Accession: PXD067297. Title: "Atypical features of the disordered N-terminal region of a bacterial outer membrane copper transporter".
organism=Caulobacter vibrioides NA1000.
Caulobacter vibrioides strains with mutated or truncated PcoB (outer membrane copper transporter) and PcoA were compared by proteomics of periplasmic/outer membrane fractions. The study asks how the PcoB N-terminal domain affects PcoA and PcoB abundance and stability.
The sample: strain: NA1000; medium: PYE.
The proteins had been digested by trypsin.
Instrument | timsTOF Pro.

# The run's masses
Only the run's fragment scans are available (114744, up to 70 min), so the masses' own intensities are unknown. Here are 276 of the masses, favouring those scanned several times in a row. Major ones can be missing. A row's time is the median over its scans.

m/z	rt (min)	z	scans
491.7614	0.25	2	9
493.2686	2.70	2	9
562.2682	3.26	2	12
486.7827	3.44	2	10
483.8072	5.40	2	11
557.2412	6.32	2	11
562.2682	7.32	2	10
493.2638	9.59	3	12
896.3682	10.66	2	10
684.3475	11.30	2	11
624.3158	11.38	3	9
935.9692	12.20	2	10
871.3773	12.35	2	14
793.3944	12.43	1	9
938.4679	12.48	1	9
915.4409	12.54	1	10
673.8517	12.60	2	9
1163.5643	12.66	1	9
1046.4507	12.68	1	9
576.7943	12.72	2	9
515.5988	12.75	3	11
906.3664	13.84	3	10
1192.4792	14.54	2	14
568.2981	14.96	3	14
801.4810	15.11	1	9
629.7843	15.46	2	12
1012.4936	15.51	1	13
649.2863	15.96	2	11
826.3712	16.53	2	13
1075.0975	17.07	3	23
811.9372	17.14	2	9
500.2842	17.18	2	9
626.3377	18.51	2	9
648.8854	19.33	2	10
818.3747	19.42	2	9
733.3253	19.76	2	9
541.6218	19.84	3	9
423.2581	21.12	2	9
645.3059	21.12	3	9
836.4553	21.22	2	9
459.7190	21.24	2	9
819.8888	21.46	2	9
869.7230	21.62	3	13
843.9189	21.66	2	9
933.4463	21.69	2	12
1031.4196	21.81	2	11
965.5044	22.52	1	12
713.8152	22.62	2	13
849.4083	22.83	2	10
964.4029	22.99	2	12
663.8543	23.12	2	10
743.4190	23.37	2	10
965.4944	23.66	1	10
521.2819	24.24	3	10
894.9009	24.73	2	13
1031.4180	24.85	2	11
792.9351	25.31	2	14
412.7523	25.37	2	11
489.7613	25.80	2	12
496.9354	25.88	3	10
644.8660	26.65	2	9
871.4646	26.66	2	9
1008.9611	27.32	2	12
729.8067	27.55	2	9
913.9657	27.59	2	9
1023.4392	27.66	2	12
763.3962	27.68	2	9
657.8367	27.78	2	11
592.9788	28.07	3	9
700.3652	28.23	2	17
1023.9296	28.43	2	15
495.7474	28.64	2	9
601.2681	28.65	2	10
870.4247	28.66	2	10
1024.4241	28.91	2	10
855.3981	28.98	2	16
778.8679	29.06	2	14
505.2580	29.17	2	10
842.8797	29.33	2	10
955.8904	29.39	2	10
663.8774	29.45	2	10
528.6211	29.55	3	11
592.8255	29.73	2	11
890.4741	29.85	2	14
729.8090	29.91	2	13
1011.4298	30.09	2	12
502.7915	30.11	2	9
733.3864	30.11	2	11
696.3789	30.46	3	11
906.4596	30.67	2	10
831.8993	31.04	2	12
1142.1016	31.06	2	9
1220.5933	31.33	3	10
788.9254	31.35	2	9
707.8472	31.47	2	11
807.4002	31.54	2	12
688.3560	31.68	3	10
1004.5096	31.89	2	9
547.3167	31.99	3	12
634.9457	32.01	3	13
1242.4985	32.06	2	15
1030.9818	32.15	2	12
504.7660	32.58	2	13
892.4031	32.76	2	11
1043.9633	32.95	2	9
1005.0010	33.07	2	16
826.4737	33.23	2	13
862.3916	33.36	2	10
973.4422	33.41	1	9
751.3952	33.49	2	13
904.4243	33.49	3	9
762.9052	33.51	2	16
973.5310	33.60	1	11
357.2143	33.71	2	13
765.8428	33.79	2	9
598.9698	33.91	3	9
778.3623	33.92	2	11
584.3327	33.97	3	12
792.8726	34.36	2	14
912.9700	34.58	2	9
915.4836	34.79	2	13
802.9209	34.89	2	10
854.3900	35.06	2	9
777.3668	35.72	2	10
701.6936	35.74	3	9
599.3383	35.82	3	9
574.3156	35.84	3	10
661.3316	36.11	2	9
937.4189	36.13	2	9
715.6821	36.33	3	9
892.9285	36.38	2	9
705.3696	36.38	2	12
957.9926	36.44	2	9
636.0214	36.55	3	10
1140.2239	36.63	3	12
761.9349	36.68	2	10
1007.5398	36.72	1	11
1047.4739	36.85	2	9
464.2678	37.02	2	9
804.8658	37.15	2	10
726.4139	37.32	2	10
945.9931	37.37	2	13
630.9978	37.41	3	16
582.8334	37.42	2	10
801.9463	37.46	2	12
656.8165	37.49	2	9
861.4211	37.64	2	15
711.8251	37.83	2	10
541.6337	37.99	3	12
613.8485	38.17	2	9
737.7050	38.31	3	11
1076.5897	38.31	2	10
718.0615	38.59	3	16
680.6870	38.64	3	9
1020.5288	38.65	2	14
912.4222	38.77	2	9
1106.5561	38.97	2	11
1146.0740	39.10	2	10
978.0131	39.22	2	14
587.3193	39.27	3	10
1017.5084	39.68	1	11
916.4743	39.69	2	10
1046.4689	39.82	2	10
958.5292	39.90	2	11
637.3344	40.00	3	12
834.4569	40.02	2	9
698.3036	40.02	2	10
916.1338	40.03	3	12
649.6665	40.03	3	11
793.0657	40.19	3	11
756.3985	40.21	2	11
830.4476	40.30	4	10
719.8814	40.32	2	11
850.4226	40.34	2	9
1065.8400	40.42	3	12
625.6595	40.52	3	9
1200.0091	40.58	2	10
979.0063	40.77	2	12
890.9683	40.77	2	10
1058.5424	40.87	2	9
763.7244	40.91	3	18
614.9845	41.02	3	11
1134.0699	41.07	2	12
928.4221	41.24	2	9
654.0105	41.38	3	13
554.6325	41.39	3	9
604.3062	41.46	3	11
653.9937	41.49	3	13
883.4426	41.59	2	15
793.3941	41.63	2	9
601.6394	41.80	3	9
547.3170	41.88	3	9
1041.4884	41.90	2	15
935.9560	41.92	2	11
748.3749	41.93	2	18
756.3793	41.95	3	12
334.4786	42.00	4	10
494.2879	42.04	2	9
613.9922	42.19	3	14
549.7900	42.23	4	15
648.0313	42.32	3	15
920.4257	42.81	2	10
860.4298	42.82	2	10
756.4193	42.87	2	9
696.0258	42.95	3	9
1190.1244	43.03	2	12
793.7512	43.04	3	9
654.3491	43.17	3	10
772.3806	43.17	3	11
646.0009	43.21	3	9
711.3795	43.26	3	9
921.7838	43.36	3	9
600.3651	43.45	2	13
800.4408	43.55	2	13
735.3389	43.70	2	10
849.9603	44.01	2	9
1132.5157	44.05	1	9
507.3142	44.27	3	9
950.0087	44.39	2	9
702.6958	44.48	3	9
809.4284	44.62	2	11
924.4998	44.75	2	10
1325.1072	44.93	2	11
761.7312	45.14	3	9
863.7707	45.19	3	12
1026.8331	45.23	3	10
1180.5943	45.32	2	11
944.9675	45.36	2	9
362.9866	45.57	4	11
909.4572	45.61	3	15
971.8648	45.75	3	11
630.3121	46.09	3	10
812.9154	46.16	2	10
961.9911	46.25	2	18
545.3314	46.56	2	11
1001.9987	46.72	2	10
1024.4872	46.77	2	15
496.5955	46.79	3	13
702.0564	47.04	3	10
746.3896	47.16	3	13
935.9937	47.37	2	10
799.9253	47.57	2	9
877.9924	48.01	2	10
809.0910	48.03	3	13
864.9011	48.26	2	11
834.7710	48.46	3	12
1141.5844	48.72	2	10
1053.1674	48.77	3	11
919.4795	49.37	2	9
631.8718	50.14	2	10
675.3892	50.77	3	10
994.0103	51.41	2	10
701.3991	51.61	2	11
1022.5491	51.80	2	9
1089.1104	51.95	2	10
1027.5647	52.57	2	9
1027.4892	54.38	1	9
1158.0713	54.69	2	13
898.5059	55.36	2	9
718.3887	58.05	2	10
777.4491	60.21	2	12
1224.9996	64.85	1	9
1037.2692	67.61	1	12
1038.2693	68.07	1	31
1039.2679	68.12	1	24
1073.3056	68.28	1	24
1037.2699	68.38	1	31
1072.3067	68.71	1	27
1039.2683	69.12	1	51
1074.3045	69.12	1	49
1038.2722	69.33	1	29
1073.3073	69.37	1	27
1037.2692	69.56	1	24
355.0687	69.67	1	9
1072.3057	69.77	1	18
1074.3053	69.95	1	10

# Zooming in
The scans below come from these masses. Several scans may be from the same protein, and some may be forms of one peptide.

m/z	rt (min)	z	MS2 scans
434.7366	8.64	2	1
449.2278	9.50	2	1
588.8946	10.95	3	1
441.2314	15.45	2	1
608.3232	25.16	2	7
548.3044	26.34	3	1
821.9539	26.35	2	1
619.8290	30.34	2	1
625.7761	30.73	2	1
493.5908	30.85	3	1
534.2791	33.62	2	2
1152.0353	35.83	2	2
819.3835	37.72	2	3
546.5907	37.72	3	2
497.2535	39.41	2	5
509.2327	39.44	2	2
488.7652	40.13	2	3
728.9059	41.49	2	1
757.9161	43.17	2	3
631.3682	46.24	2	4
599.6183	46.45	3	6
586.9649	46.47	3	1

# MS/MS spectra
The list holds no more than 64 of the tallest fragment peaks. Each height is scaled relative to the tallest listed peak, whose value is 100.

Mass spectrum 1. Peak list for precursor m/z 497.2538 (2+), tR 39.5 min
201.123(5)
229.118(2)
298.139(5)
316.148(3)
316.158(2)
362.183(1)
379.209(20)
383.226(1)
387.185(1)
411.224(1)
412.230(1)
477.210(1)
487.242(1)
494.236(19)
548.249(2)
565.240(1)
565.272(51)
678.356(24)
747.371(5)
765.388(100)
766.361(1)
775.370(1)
Annotation: 379.209: y(3) +FGR, 494.236: y(4) +D, 565.272: y(5) +A, 678.356: y(6) +L, 765.388: y(7) +S, 229.118: b(2) +DI, 316.148: b(3) +S, 362.183: y(3)-NH3, 477.210: y(4)-NH3, 548.249: y(5)-NH3, 747.371: y(7)-H2O, 298.139: b(3)-H2O, 411.224: b(4)-H2O, 201.123: a(2), 387.185: int SLAD
Best hit: DISLADFGR, near certain

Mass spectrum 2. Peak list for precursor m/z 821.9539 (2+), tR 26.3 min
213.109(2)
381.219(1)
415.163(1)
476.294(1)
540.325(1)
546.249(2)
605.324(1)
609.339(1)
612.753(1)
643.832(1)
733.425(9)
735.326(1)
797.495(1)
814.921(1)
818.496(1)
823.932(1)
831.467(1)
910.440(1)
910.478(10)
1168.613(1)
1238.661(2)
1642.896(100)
Annotation: 609.339: y(5), 910.478: y(8) +PGF, 1238.661: y(11) +AEK, 476.294: b(4), 605.324: b(5) +E, 733.425: b(6) +K, 1642.896: precursor
Best hit: KYLAEKPGFYSAIR, very likely

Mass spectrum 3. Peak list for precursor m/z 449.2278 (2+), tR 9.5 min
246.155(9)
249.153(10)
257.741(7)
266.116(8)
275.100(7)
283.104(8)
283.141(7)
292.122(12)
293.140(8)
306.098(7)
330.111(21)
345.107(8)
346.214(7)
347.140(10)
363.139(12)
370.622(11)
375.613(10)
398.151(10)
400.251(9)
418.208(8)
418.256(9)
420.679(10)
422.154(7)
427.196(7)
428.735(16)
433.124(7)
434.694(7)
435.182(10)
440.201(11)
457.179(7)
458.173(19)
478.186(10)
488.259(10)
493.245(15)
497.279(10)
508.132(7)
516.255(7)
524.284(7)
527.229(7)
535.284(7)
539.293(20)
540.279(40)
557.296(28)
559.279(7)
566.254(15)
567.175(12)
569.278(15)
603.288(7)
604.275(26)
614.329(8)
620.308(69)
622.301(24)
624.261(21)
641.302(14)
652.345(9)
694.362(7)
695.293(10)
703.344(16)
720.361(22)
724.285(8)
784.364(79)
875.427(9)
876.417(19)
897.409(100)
Annotation: 346.214: y(3) +AQK, 493.245: y(4) +M(ox), 784.364: y(6) +YQ, 604.275: y(5)-NH3
Best hit: LYQM(ox)AQK, very likely

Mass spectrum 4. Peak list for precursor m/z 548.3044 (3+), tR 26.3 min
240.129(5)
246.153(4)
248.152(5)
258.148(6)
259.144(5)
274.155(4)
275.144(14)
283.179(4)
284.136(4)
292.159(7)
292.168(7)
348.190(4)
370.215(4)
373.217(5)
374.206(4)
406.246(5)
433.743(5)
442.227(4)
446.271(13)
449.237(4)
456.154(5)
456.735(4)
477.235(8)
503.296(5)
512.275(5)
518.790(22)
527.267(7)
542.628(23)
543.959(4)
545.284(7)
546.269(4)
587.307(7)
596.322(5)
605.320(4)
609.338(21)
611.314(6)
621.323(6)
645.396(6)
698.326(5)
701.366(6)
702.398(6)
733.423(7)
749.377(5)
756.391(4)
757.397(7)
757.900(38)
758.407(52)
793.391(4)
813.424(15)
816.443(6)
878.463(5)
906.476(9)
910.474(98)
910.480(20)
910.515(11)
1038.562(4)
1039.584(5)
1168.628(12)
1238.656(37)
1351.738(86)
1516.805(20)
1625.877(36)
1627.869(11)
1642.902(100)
Same neutral mass as scan 2, in a different charge state and at about the same time. Recurring here: scan 2's b(5), b(6), y(5), y(8) and y(11).
Annotation: 446.271: y(4), 609.338: y(5) +Y, 756.391: y(6) +F, 813.424: y(7) +G, 910.480: y(8) +P, 1038.562: y(9) +K, 1238.656: y(11) +AE, 1351.738: y(12) +L, 757.900: y(13)++ +Y, 292.168: b(2) +KY, 605.320: b(5) +LAE, 733.423: b(6) +K, 611.314: y(11)-NH3++, 749.377: y(13)-NH3++, 274.155: b(2)-H2O, 275.144: b(2)-NH3, 542.628: precursor-NH3+++, 1642.902: precursor, 348.190: int YLA, 477.235: int YLAE, 758.407: y(13)++ isotope
Best hit: KYLAEKPGFYSAIR, near certain

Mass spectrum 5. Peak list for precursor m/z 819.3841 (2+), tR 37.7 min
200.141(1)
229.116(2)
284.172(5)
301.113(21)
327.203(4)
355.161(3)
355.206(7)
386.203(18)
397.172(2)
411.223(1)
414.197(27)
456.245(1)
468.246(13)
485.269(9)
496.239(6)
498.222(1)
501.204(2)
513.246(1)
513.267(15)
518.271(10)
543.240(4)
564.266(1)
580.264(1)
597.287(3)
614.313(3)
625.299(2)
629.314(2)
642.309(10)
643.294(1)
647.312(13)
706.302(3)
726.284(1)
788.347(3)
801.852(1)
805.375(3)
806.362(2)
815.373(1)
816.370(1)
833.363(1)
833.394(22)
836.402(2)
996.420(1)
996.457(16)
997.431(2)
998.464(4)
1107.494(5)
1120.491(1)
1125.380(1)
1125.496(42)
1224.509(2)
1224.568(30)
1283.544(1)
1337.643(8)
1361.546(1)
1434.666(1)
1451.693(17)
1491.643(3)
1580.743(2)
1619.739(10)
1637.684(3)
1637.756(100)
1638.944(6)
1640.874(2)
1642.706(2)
Annotation: 284.172: y(2) +HK, 355.206: y(3) +A, 518.271: y(4) +Y, 647.312: y(5) +E, 833.394: y(6) +W, 996.457: y(7) +Y, 1125.496: y(8) +E, 1224.568: y(9) +V, 1337.643: y(10) +L, 1451.693: y(11) +N, 1580.743: y(12) +E, 301.113: b(3) +GEN, 414.197: b(4) +L, 513.267: b(5) +V, 642.309: b(6) +E, 805.375: b(7) +Y, 1120.491: b(9) +WE, 1283.544: b(10) +Y, 1491.643: b(12) +AH, 815.373: y(6)-H2O, 816.370: y(6)-NH3, 1107.494: y(8)-H2O, 1434.666: y(11)-NH3, 397.172: b(4)-NH3, 496.239: b(5)-NH3, 788.347: b(7)-NH3, 386.203: a(4), 485.269: a(5), 614.313: a(6), 1637.756: precursor, 229.116: int VE, 327.203: int NLV, 456.245: int ENLV
Best hit: GENLVEYWEYAHK, near certain

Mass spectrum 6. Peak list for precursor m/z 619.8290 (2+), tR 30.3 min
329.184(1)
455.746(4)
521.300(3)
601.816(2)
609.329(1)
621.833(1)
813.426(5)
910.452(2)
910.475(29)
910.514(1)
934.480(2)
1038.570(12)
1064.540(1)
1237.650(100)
Against scan 4, this peptide measures about 404.25 Da lighter. Shared peaks include scan 4's y(5), y(7), y(8) and y(9). Moved by the same mass: that scan's b(6) to 329.184 (b(3) here).
Annotation: 609.329: y(5), 813.426: y(7) +GF, 910.475: y(8) +P, 455.746: y(8)++, 1038.570: y(9) +K, 329.184: b(3) +AEK, 1064.540: b(10)
Best hit: AEKPGFYSAIR, near certain

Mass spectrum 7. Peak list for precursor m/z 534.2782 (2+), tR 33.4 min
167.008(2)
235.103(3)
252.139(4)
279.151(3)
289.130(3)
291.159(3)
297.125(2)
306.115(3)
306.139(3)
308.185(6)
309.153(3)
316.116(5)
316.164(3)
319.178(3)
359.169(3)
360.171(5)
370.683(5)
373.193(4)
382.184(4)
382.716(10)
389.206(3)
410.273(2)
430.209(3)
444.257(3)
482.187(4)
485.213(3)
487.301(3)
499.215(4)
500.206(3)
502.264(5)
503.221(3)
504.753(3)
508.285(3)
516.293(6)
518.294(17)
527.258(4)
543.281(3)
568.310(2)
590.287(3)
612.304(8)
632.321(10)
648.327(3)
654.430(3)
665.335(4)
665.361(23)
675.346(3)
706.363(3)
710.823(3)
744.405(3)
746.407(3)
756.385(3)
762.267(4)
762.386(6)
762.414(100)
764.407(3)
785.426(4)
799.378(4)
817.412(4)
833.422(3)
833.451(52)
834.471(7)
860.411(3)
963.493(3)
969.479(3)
Annotation: 518.294: y(5), 665.361: y(6) +F, 762.414: y(7) +P, 833.451: y(8) +A, 744.405: y(7)-H2O, 373.193: y(7)-NH3++, 316.164: int APF, 359.169: int PFN, 430.209: int APFN
Best hit: AYAPFNLSGK, very likely

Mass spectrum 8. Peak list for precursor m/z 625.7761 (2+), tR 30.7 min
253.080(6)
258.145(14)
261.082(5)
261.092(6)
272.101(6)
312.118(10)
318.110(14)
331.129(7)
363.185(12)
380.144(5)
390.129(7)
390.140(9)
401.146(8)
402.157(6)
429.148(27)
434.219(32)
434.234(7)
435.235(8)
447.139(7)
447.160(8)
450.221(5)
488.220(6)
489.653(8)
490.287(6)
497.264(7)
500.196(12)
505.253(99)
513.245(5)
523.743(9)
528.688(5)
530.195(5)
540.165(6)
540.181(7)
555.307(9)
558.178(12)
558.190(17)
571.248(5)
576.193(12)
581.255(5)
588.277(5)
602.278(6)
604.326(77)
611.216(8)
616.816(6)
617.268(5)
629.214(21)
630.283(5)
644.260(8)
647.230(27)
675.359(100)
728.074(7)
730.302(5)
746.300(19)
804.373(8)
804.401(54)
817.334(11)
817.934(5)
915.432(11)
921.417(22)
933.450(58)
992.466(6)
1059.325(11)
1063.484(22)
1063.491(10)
Annotation: 363.185: y(3) +MGR, 434.219: y(4) +A, 505.253: y(5) +A, 604.326: y(6) +V, 675.359: y(7) +A, 804.401: y(8) +E, 933.450: y(9) +E, 318.110: b(3) +EGM, 447.160: b(4) +E, 576.193: b(5) +E, 647.230: b(6) +A, 746.300: b(7) +V, 817.334: b(8) +A, 488.220: y(5)-NH3, 915.432: y(9)-H2O, 523.743: y(10)-H2O++, 429.148: b(4)-H2O, 558.190: b(5)-H2O, 629.214: b(6)-H2O, 617.268: precursor-NH3++, 390.129: int MEE
Best hit: EGMEEAVAAMGR, near certain

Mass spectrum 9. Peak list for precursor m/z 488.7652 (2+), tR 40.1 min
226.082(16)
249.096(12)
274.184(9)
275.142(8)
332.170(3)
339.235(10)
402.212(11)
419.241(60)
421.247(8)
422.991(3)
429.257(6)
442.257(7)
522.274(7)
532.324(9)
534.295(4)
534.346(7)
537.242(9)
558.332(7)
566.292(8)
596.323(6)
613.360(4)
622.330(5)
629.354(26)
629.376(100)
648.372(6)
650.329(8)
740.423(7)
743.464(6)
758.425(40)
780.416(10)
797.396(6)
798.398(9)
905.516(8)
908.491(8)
Annotation: 419.241: y(3) +PFR, 532.324: y(4) +L, 629.376: y(5) +P, 758.425: y(6) +E, 402.212: y(3)-NH3, 740.423: y(6)-H2O
Best hit: AFEPLPFR, near certain

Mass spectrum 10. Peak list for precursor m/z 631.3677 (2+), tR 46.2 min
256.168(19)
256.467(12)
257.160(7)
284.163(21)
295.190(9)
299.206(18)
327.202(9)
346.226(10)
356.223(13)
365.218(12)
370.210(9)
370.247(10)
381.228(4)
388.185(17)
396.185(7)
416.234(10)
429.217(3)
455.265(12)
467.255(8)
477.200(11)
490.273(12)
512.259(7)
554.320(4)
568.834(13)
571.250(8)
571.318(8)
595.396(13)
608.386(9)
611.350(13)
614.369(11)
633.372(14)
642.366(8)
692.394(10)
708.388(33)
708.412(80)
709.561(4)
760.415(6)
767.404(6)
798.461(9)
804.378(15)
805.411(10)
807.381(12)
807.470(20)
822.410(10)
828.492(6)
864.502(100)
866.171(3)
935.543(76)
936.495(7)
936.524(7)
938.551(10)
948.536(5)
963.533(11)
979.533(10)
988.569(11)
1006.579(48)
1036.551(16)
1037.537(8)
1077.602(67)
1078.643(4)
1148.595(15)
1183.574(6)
Annotation: 365.218: y(3) +AFK, 611.350: y(5) +VF, 708.412: y(6) +P, 807.470: y(7) +V, 864.502: y(8) +G, 935.543: y(9) +A, 1006.579: y(10) +A, 1077.602: y(11) +A, 256.168: b(3) +AIA, 327.202: b(4) +A, 455.265: b(6) +AG, 554.320: b(7) +V, 633.372: b(8)-H2O, 299.206: a(4)
Best hit: AIAAAGVPVFAFK, near certain

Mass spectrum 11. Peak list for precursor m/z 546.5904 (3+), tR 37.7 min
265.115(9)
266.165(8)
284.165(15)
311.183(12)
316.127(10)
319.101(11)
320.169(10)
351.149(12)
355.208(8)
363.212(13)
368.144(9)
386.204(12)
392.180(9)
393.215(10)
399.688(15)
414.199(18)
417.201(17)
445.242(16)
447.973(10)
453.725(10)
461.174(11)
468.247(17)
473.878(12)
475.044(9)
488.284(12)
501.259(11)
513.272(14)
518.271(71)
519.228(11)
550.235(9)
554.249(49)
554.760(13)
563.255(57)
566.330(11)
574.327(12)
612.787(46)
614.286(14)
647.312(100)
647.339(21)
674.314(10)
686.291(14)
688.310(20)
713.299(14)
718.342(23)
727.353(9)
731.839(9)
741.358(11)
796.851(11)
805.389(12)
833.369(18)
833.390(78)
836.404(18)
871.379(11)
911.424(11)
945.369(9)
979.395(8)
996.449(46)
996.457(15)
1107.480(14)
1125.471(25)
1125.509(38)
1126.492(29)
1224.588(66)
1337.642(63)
The same neutral mass as scan 5, at another charge and at about the same time. Shared peaks include scan 5's y(3), y(4), y(5), y(6), y(7), y(8), y(9) and y(10).
Annotation: 355.208: y(3) +AHK, 518.271: y(4) +Y, 647.312: y(5) +E, 833.390: y(6) +W, 417.201: y(6)++, 996.457: y(7) +Y, 1125.509: y(8) +E, 563.255: y(8)++, 1224.588: y(9) +V, 612.787: y(9)++, 1337.642: y(10) +L, 414.199: b(4), 513.272: b(5) +V, 805.389: b(7) +EY, 1107.480: y(8)-H2O, 554.249: y(8)-H2O++, 386.204: a(4), 316.127: int WE, 392.180: int VEY
Best hit: GENLVEYWEYAHK, near certain

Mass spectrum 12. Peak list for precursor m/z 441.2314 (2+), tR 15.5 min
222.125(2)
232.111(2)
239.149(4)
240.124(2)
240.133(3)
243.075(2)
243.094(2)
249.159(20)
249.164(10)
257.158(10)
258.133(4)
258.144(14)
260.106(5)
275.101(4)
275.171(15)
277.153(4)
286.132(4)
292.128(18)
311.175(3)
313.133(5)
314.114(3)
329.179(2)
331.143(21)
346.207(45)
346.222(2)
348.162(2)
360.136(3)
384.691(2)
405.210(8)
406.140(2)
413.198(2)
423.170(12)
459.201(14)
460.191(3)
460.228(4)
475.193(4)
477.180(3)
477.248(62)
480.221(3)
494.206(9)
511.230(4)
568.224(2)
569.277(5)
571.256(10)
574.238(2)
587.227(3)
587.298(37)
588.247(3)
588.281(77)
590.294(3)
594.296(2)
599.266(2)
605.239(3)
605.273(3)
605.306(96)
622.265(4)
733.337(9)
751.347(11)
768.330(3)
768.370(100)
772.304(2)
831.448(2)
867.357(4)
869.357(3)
Against scan 3, the neutral mass is about 15.99 Da lighter. Shared peaks include scan 3's y(3). Shifted by that mass: scan 3's y(4) to 477.248, y(6) to 768.370.
Annotation: 275.171: y(2) +QK, 346.207: y(3) +A, 477.248: y(4) +M, 605.306: y(5) +Q, 768.370: y(6) +Y, 384.691: y(6)++, 277.153: b(2) +LY, 405.210: b(3) +Q, 257.158: y(2)-H2O, 258.144: y(2)-NH3, 329.179: y(3)-NH3, 460.228: y(4)-NH3, 588.281: y(5)-NH3, 751.347: y(6)-NH3, 249.159: a(2), 232.111: int QM-CO, 260.106: int QM, 292.128: int YQ, 331.143: int QMA, 423.170: int YQM, 459.201: int QMAQ, 494.206: int YQMA
Best hit: LYQMAQK, near certain

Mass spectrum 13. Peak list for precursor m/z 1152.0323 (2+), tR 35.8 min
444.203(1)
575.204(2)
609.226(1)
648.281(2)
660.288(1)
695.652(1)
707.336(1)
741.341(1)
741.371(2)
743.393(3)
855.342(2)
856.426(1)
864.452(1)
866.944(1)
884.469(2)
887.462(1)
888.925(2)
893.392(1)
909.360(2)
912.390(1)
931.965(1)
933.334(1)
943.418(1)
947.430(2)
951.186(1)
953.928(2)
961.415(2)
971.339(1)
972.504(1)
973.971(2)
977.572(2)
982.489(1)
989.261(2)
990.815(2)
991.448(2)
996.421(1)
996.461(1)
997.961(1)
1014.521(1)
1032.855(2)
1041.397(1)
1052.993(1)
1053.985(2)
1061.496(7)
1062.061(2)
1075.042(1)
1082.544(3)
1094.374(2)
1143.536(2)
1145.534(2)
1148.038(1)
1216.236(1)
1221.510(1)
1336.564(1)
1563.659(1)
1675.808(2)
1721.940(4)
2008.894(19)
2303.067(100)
Annotation: 996.421: y(8), 1221.510: y(10) +PQ, 1675.808: y(14), 444.203: b(4), 741.371: b(7) +PSI, 1082.544: b(10) +LNN, 2008.894: b(18), 1061.496: b(19)++ +L, 996.461: b(18)-NH3++, 1052.993: b(19)-NH3++, 1143.536: precursor-NH3++, 2303.067: precursor
Best hit: AEKDPSILNNPQNEEEEALY, very likely

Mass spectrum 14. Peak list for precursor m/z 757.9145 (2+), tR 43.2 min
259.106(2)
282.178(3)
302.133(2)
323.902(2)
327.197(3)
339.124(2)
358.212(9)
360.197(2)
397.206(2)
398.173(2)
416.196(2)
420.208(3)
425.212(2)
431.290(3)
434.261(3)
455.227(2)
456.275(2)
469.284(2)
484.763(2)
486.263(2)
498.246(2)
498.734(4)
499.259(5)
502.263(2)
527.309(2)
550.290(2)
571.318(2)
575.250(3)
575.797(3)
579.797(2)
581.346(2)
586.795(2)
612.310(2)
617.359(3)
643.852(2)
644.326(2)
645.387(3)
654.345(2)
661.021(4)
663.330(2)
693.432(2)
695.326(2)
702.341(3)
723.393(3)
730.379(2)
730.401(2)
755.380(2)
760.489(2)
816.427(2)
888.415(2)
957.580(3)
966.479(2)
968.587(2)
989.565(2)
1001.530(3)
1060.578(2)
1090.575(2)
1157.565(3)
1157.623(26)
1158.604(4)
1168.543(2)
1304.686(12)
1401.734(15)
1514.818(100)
Annotation: 434.261: y(4), 663.330: y(6) +ND, 1157.623: y(11), 1304.686: y(12) +F, 1401.734: y(13) +P, 358.212: b(3) +LPF, 486.263: y(9)-H2O++, 1514.818: precursor, 302.133: int DSV
Best hit: LPFPAINVNDSVTK, very likely

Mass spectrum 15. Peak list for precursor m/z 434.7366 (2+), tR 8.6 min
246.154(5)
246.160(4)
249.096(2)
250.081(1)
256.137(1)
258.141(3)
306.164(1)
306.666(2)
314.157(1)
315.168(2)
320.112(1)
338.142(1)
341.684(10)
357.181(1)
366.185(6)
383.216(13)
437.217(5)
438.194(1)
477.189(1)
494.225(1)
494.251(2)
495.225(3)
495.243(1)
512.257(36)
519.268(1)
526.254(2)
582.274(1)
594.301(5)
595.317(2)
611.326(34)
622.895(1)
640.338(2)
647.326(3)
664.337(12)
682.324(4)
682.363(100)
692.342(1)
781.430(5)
Annotation: 246.154: y(2) +AR, 383.216: y(3) +H, 512.257: y(4) +E, 611.326: y(5) +V, 306.164: y(5)++, 682.363: y(6) +A, 341.684: y(6)++, 781.430: y(7) +V, 258.141: b(3) +SVA, 366.185: y(3)-NH3, 494.251: y(4)-H2O, 495.225: y(4)-NH3, 594.301: y(5)-NH3, 437.217: int AVEH
Best hit: SVAVEHAR, near certain

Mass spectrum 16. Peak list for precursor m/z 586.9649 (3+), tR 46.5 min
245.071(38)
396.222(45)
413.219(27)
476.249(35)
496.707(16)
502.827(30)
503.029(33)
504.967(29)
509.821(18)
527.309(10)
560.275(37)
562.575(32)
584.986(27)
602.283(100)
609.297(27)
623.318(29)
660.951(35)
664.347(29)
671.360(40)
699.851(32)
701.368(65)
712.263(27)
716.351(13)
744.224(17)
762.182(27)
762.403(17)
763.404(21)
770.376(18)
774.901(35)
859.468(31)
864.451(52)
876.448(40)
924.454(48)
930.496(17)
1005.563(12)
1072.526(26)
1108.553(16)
Annotation: 762.403: y(7), 876.448: y(8) +N, 701.368: y(13)++, 602.283: b(5), 770.376: b(7) +PA, 413.219: int PFPA
Best hit: DELPFPAINVNDSVTK, very likely

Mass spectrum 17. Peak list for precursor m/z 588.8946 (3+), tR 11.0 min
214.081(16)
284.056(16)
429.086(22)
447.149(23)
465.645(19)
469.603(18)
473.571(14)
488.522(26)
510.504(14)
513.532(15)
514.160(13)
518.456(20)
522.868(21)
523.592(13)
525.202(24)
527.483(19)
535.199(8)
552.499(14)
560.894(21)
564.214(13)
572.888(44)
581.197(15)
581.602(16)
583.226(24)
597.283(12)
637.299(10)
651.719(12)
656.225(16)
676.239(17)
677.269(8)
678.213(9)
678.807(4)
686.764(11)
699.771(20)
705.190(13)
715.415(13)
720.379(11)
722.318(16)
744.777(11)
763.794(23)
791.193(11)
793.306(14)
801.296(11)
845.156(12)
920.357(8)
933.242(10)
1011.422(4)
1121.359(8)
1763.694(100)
Annotation: nothing assigned
Best hit: unidentified

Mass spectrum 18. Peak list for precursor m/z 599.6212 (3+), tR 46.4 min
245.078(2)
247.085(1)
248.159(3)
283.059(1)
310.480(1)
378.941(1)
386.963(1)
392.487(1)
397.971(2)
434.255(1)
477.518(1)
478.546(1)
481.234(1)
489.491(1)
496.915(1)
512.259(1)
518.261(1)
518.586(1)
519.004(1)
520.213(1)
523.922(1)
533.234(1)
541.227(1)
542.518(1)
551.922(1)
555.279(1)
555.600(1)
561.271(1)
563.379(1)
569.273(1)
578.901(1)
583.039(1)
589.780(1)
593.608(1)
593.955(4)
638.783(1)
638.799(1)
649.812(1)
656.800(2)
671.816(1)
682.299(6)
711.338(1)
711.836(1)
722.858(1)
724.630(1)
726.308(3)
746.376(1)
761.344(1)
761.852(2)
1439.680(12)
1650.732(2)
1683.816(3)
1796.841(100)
Annotation: 248.159: y(2) +TK, 434.255: y(4) +SV, 671.816: y(12)++, 1439.680: y(13) +P, 518.261: y(14)+++ +L, 561.271: y(15)+++ +E, 245.078: b(2) +DE, 1650.732: b(15), 589.780: y(11)-NH3++, 711.338: y(13)-H2O++, 711.836: y(13)-NH3++, 593.608: precursor-H2O+++, 1796.841: precursor
Best hit: DELPFPAINVNDSVTK + a potassium ion in place of a proton (+37.956 Da) (site open), toss-up

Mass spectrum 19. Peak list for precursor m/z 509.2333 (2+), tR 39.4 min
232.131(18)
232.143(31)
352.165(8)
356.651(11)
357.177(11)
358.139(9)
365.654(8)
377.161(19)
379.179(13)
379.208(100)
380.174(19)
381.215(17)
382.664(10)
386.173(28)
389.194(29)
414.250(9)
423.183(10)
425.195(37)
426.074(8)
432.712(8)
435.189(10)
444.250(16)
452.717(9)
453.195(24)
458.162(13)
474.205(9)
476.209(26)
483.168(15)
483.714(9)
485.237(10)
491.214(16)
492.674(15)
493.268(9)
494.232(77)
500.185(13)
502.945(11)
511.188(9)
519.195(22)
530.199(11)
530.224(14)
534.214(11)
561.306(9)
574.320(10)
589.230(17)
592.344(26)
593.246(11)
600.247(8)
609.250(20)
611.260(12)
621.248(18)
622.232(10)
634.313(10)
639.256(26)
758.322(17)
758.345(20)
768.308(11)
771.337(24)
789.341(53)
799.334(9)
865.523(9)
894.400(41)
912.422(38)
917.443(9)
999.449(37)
Against scan 1, the neutral mass is about 23.96 Da heavier. The peaks in common include scan 1's y(3). Shifted by that mass: scan 1's y(5) to 589.230, y(7) to 789.341.
Annotation: 232.143: y(2) +GR, 379.208: y(3) +F, 589.230: y(5) +AD(al), 789.341: y(7) +SL, 639.256: b(6), 500.185: y(4)-H2O, 771.337: y(7)-H2O, 386.173: y(7)-H2O++, 621.248: b(6)-H2O, 768.308: b(7)-H2O, 611.260: a(6)
Best hit: DISLADFGR with an aluminium ion in place of three protons (+23.958 Da); the site is not settled, very likely

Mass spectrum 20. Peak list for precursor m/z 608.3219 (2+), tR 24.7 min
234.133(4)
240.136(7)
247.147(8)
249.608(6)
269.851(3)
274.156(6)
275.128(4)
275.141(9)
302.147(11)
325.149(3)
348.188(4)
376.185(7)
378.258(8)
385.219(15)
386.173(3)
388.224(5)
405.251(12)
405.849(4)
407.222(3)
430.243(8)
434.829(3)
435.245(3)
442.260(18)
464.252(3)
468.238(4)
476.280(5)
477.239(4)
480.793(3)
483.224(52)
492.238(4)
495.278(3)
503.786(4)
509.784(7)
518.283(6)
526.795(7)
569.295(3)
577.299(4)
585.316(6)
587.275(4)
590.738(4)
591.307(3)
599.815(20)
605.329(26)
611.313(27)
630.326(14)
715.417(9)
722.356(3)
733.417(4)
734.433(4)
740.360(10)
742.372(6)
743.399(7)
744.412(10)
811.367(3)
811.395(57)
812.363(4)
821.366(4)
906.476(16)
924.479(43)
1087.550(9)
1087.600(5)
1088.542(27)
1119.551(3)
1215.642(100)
Against scan 4, this peptide measures about 427.26 Da lighter. The peaks in common include scan 4's b(5) and b(6). Shifted by that mass: that scan's y(8) to 483.224 (y(4) here), y(9) to 611.313 (y(5) here), y(11) to 811.395 (y(7) here), y(12) to 924.479 (y(8) here).
Annotation: 386.173: y(3) +GFY, 483.224: y(4) +P, 611.313: y(5) +K, 740.360: y(6) +E, 811.395: y(7) +A, 924.479: y(8) +L, 1087.550: y(9) +Y, 405.251: b(3) +KYL, 476.280: b(4) +A, 605.329: b(5) +E, 733.417: b(6) +K, 722.356: y(6)-H2O, 906.476: y(8)-H2O, 274.156: b(2)-H2O, 275.141: b(2)-NH3, 388.224: b(3)-NH3, 715.417: b(6)-H2O, 407.222: b(7)-NH3++, 435.245: b(8)-H2O++, 599.815: precursor-NH3++, 1215.642: precursor, 302.147: int PGF, 348.188: int YLA, 430.243: int KPGF
Best hit: KYLAEKPGFY, near certain

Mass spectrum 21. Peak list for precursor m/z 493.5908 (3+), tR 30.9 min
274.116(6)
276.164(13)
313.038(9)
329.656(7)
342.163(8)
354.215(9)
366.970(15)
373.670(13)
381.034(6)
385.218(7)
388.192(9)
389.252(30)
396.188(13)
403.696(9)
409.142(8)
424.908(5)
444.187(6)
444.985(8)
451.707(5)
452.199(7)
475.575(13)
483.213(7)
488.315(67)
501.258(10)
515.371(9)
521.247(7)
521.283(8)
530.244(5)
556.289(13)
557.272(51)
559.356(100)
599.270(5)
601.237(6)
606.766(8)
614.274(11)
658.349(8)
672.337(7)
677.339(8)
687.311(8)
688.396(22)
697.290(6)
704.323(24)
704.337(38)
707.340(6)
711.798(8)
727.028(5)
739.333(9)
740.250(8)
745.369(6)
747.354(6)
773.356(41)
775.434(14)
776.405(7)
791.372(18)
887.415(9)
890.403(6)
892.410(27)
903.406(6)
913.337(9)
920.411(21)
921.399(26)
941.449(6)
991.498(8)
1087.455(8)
Annotation: 276.164: y(2) +TR, 389.252: y(3) +L, 488.315: y(4) +V, 559.356: y(5) +A, 688.396: y(6) +E, 775.434: y(7) +S, 385.218: b(3) +LRD, 557.272: b(5) +DG, 704.337: b(6) +F, 791.372: b(7) +S, 396.188: b(7)++, 920.411: b(8) +E, 483.213: b(4)-NH3, 687.311: b(6)-NH3, 773.356: b(7)-H2O, 451.707: b(8)-H2O++, 452.199: b(8)-NH3++, 892.410: a(8), 444.187: int RDDG
Best hit: LRDDGFSEAVLTR, near certain

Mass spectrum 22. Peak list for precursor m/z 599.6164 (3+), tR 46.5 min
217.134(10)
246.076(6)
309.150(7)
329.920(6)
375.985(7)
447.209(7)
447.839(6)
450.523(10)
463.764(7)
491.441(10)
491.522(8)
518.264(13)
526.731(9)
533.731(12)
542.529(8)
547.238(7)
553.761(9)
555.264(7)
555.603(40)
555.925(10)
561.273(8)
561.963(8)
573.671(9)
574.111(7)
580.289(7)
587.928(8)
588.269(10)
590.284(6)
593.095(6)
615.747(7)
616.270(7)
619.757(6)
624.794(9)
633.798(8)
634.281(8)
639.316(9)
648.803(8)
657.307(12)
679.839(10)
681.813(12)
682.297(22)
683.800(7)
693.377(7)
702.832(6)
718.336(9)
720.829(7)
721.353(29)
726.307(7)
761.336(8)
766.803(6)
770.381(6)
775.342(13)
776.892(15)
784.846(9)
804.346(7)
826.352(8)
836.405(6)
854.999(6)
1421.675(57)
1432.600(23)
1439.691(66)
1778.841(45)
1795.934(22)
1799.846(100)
Annotation: 1439.691: y(13), 776.892: y(14)++ +L, 518.264: y(14)+++, 561.273: y(15)+++ +E, 770.381: b(7), 1421.675: y(13)-H2O, 1432.600: b(13)-H2O
Best hit: DELPFPAINVNDSVTK with a calcium ion in place of two protons (+37.947 Da) (unlocalised), long shot

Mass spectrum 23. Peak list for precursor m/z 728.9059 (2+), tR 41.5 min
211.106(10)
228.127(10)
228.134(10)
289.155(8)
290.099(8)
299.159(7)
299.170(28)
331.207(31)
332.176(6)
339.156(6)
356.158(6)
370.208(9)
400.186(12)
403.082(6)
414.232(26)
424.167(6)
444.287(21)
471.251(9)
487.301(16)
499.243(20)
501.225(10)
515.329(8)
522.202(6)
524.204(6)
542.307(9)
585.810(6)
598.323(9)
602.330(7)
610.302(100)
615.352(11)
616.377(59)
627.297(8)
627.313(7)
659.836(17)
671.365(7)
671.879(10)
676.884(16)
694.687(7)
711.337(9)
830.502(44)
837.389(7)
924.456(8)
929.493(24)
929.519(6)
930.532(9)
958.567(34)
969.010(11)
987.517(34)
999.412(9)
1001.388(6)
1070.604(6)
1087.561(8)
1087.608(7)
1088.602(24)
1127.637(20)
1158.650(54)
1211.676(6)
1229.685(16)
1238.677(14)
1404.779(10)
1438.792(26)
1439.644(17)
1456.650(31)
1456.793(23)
Annotation: 331.207: y(3) +GVR, 444.287: y(4) +L, 515.329: y(5) +A, 616.377: y(6) +T, 830.502: y(8) +TL, 958.567: y(9) +Q, 1087.608: y(10) +E, 1158.650: y(11) +A, 1229.685: y(12) +A, 615.352: y(12)++, 671.879: y(13)++ +L, 228.134: b(2) +NL, 299.170: b(3) +A, 370.208: b(4) +A, 499.243: b(5) +E, 627.313: b(6) +Q, 1211.676: y(12)-H2O, 211.106: b(2)-NH3, 711.337: b(7)-NH3
Best hit: NLAAEQTLTALGVR, near certain

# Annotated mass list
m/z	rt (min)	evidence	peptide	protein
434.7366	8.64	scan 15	SVAVEHAR	D-xylose 1-dehydrogenase (A0A0H3CF30)
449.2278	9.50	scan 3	LYQM(ox)AQK	ahcY
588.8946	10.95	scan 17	not assigned	-
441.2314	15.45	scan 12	LYQMAQK	ahcY
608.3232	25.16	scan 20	KYLAEKPGFY	ahcY
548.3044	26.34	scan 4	KYLAEKPGFYSAIR	ahcY
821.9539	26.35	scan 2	KYLAEKPGFYSAIR	ahcY
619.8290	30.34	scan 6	AEKPGFYSAIR	ahcY
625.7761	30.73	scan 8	EGMEEAVAAMGR	D-xylose 1-dehydrogenase (A0A0H3CF30)
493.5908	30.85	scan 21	LRDDGFSEAVLTR	Xanthine dehydrogenase accessory protein XdhC (A0A0H3C9S7)
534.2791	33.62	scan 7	AYAPFNLSGK	D-xylose 1-dehydrogenase (A0A0H3CF30)
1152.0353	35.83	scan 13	AEKDPSILNNPQNEEEEALY	ahcY
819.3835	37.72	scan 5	GENLVEYWEYAHK	ahcY
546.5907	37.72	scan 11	GENLVEYWEYAHK	ahcY
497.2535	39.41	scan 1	DISLADFGR	ahcY
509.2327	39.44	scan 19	DISLADFGR with an aluminium ion in place of three protons (+23.958 Da) (unlocalised)	ahcY
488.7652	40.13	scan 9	AFEPLPFR	Xanthine dehydrogenase accessory protein XdhC (A0A0H3C9S7)
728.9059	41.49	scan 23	NLAAEQTLTALGVR	D-xylose 1-dehydrogenase (A0A0H3CF30)
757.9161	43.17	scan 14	LPFPAINVNDSVTK	ahcY
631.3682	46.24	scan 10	AIAAAGVPVFAFK	ahcY
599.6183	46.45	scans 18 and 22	DELPFPAINVNDSVTK + a potassium ion in place of a proton (+37.956 Da) (site open) (only a guess)	ahcY, if the peptide is right
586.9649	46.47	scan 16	DELPFPAINVNDSVTK	ahcY

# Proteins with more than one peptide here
- Scans 1, 2, 3, 4, 5, 6, 10, 11, 12, 13, 14, 16, 19 and 20: 10 peptides of Adenosylhomocysteinase (ahcY, Q9ABH0). These scans cover residues 8-16, 88-113, 143-162, 167-180 and 197-219 of its 463 residues. Scans 18 and 22 may belong here too.
- Scans 7, 8, 15 and 23: 4 peptides of D-xylose 1-dehydrogenase (CCNA_03491, A0A0H3CF30). These scans cover residues 2-11, 47-60, 76-87 and 178-185 of its 260 residues.
- Scans 9 and 21: 2 peptides of Xanthine dehydrogenase accessory protein XdhC (CCNA_02700, A0A0H3C9S7). These scans cover residues 195-202 and 281-293 of its 338 residues.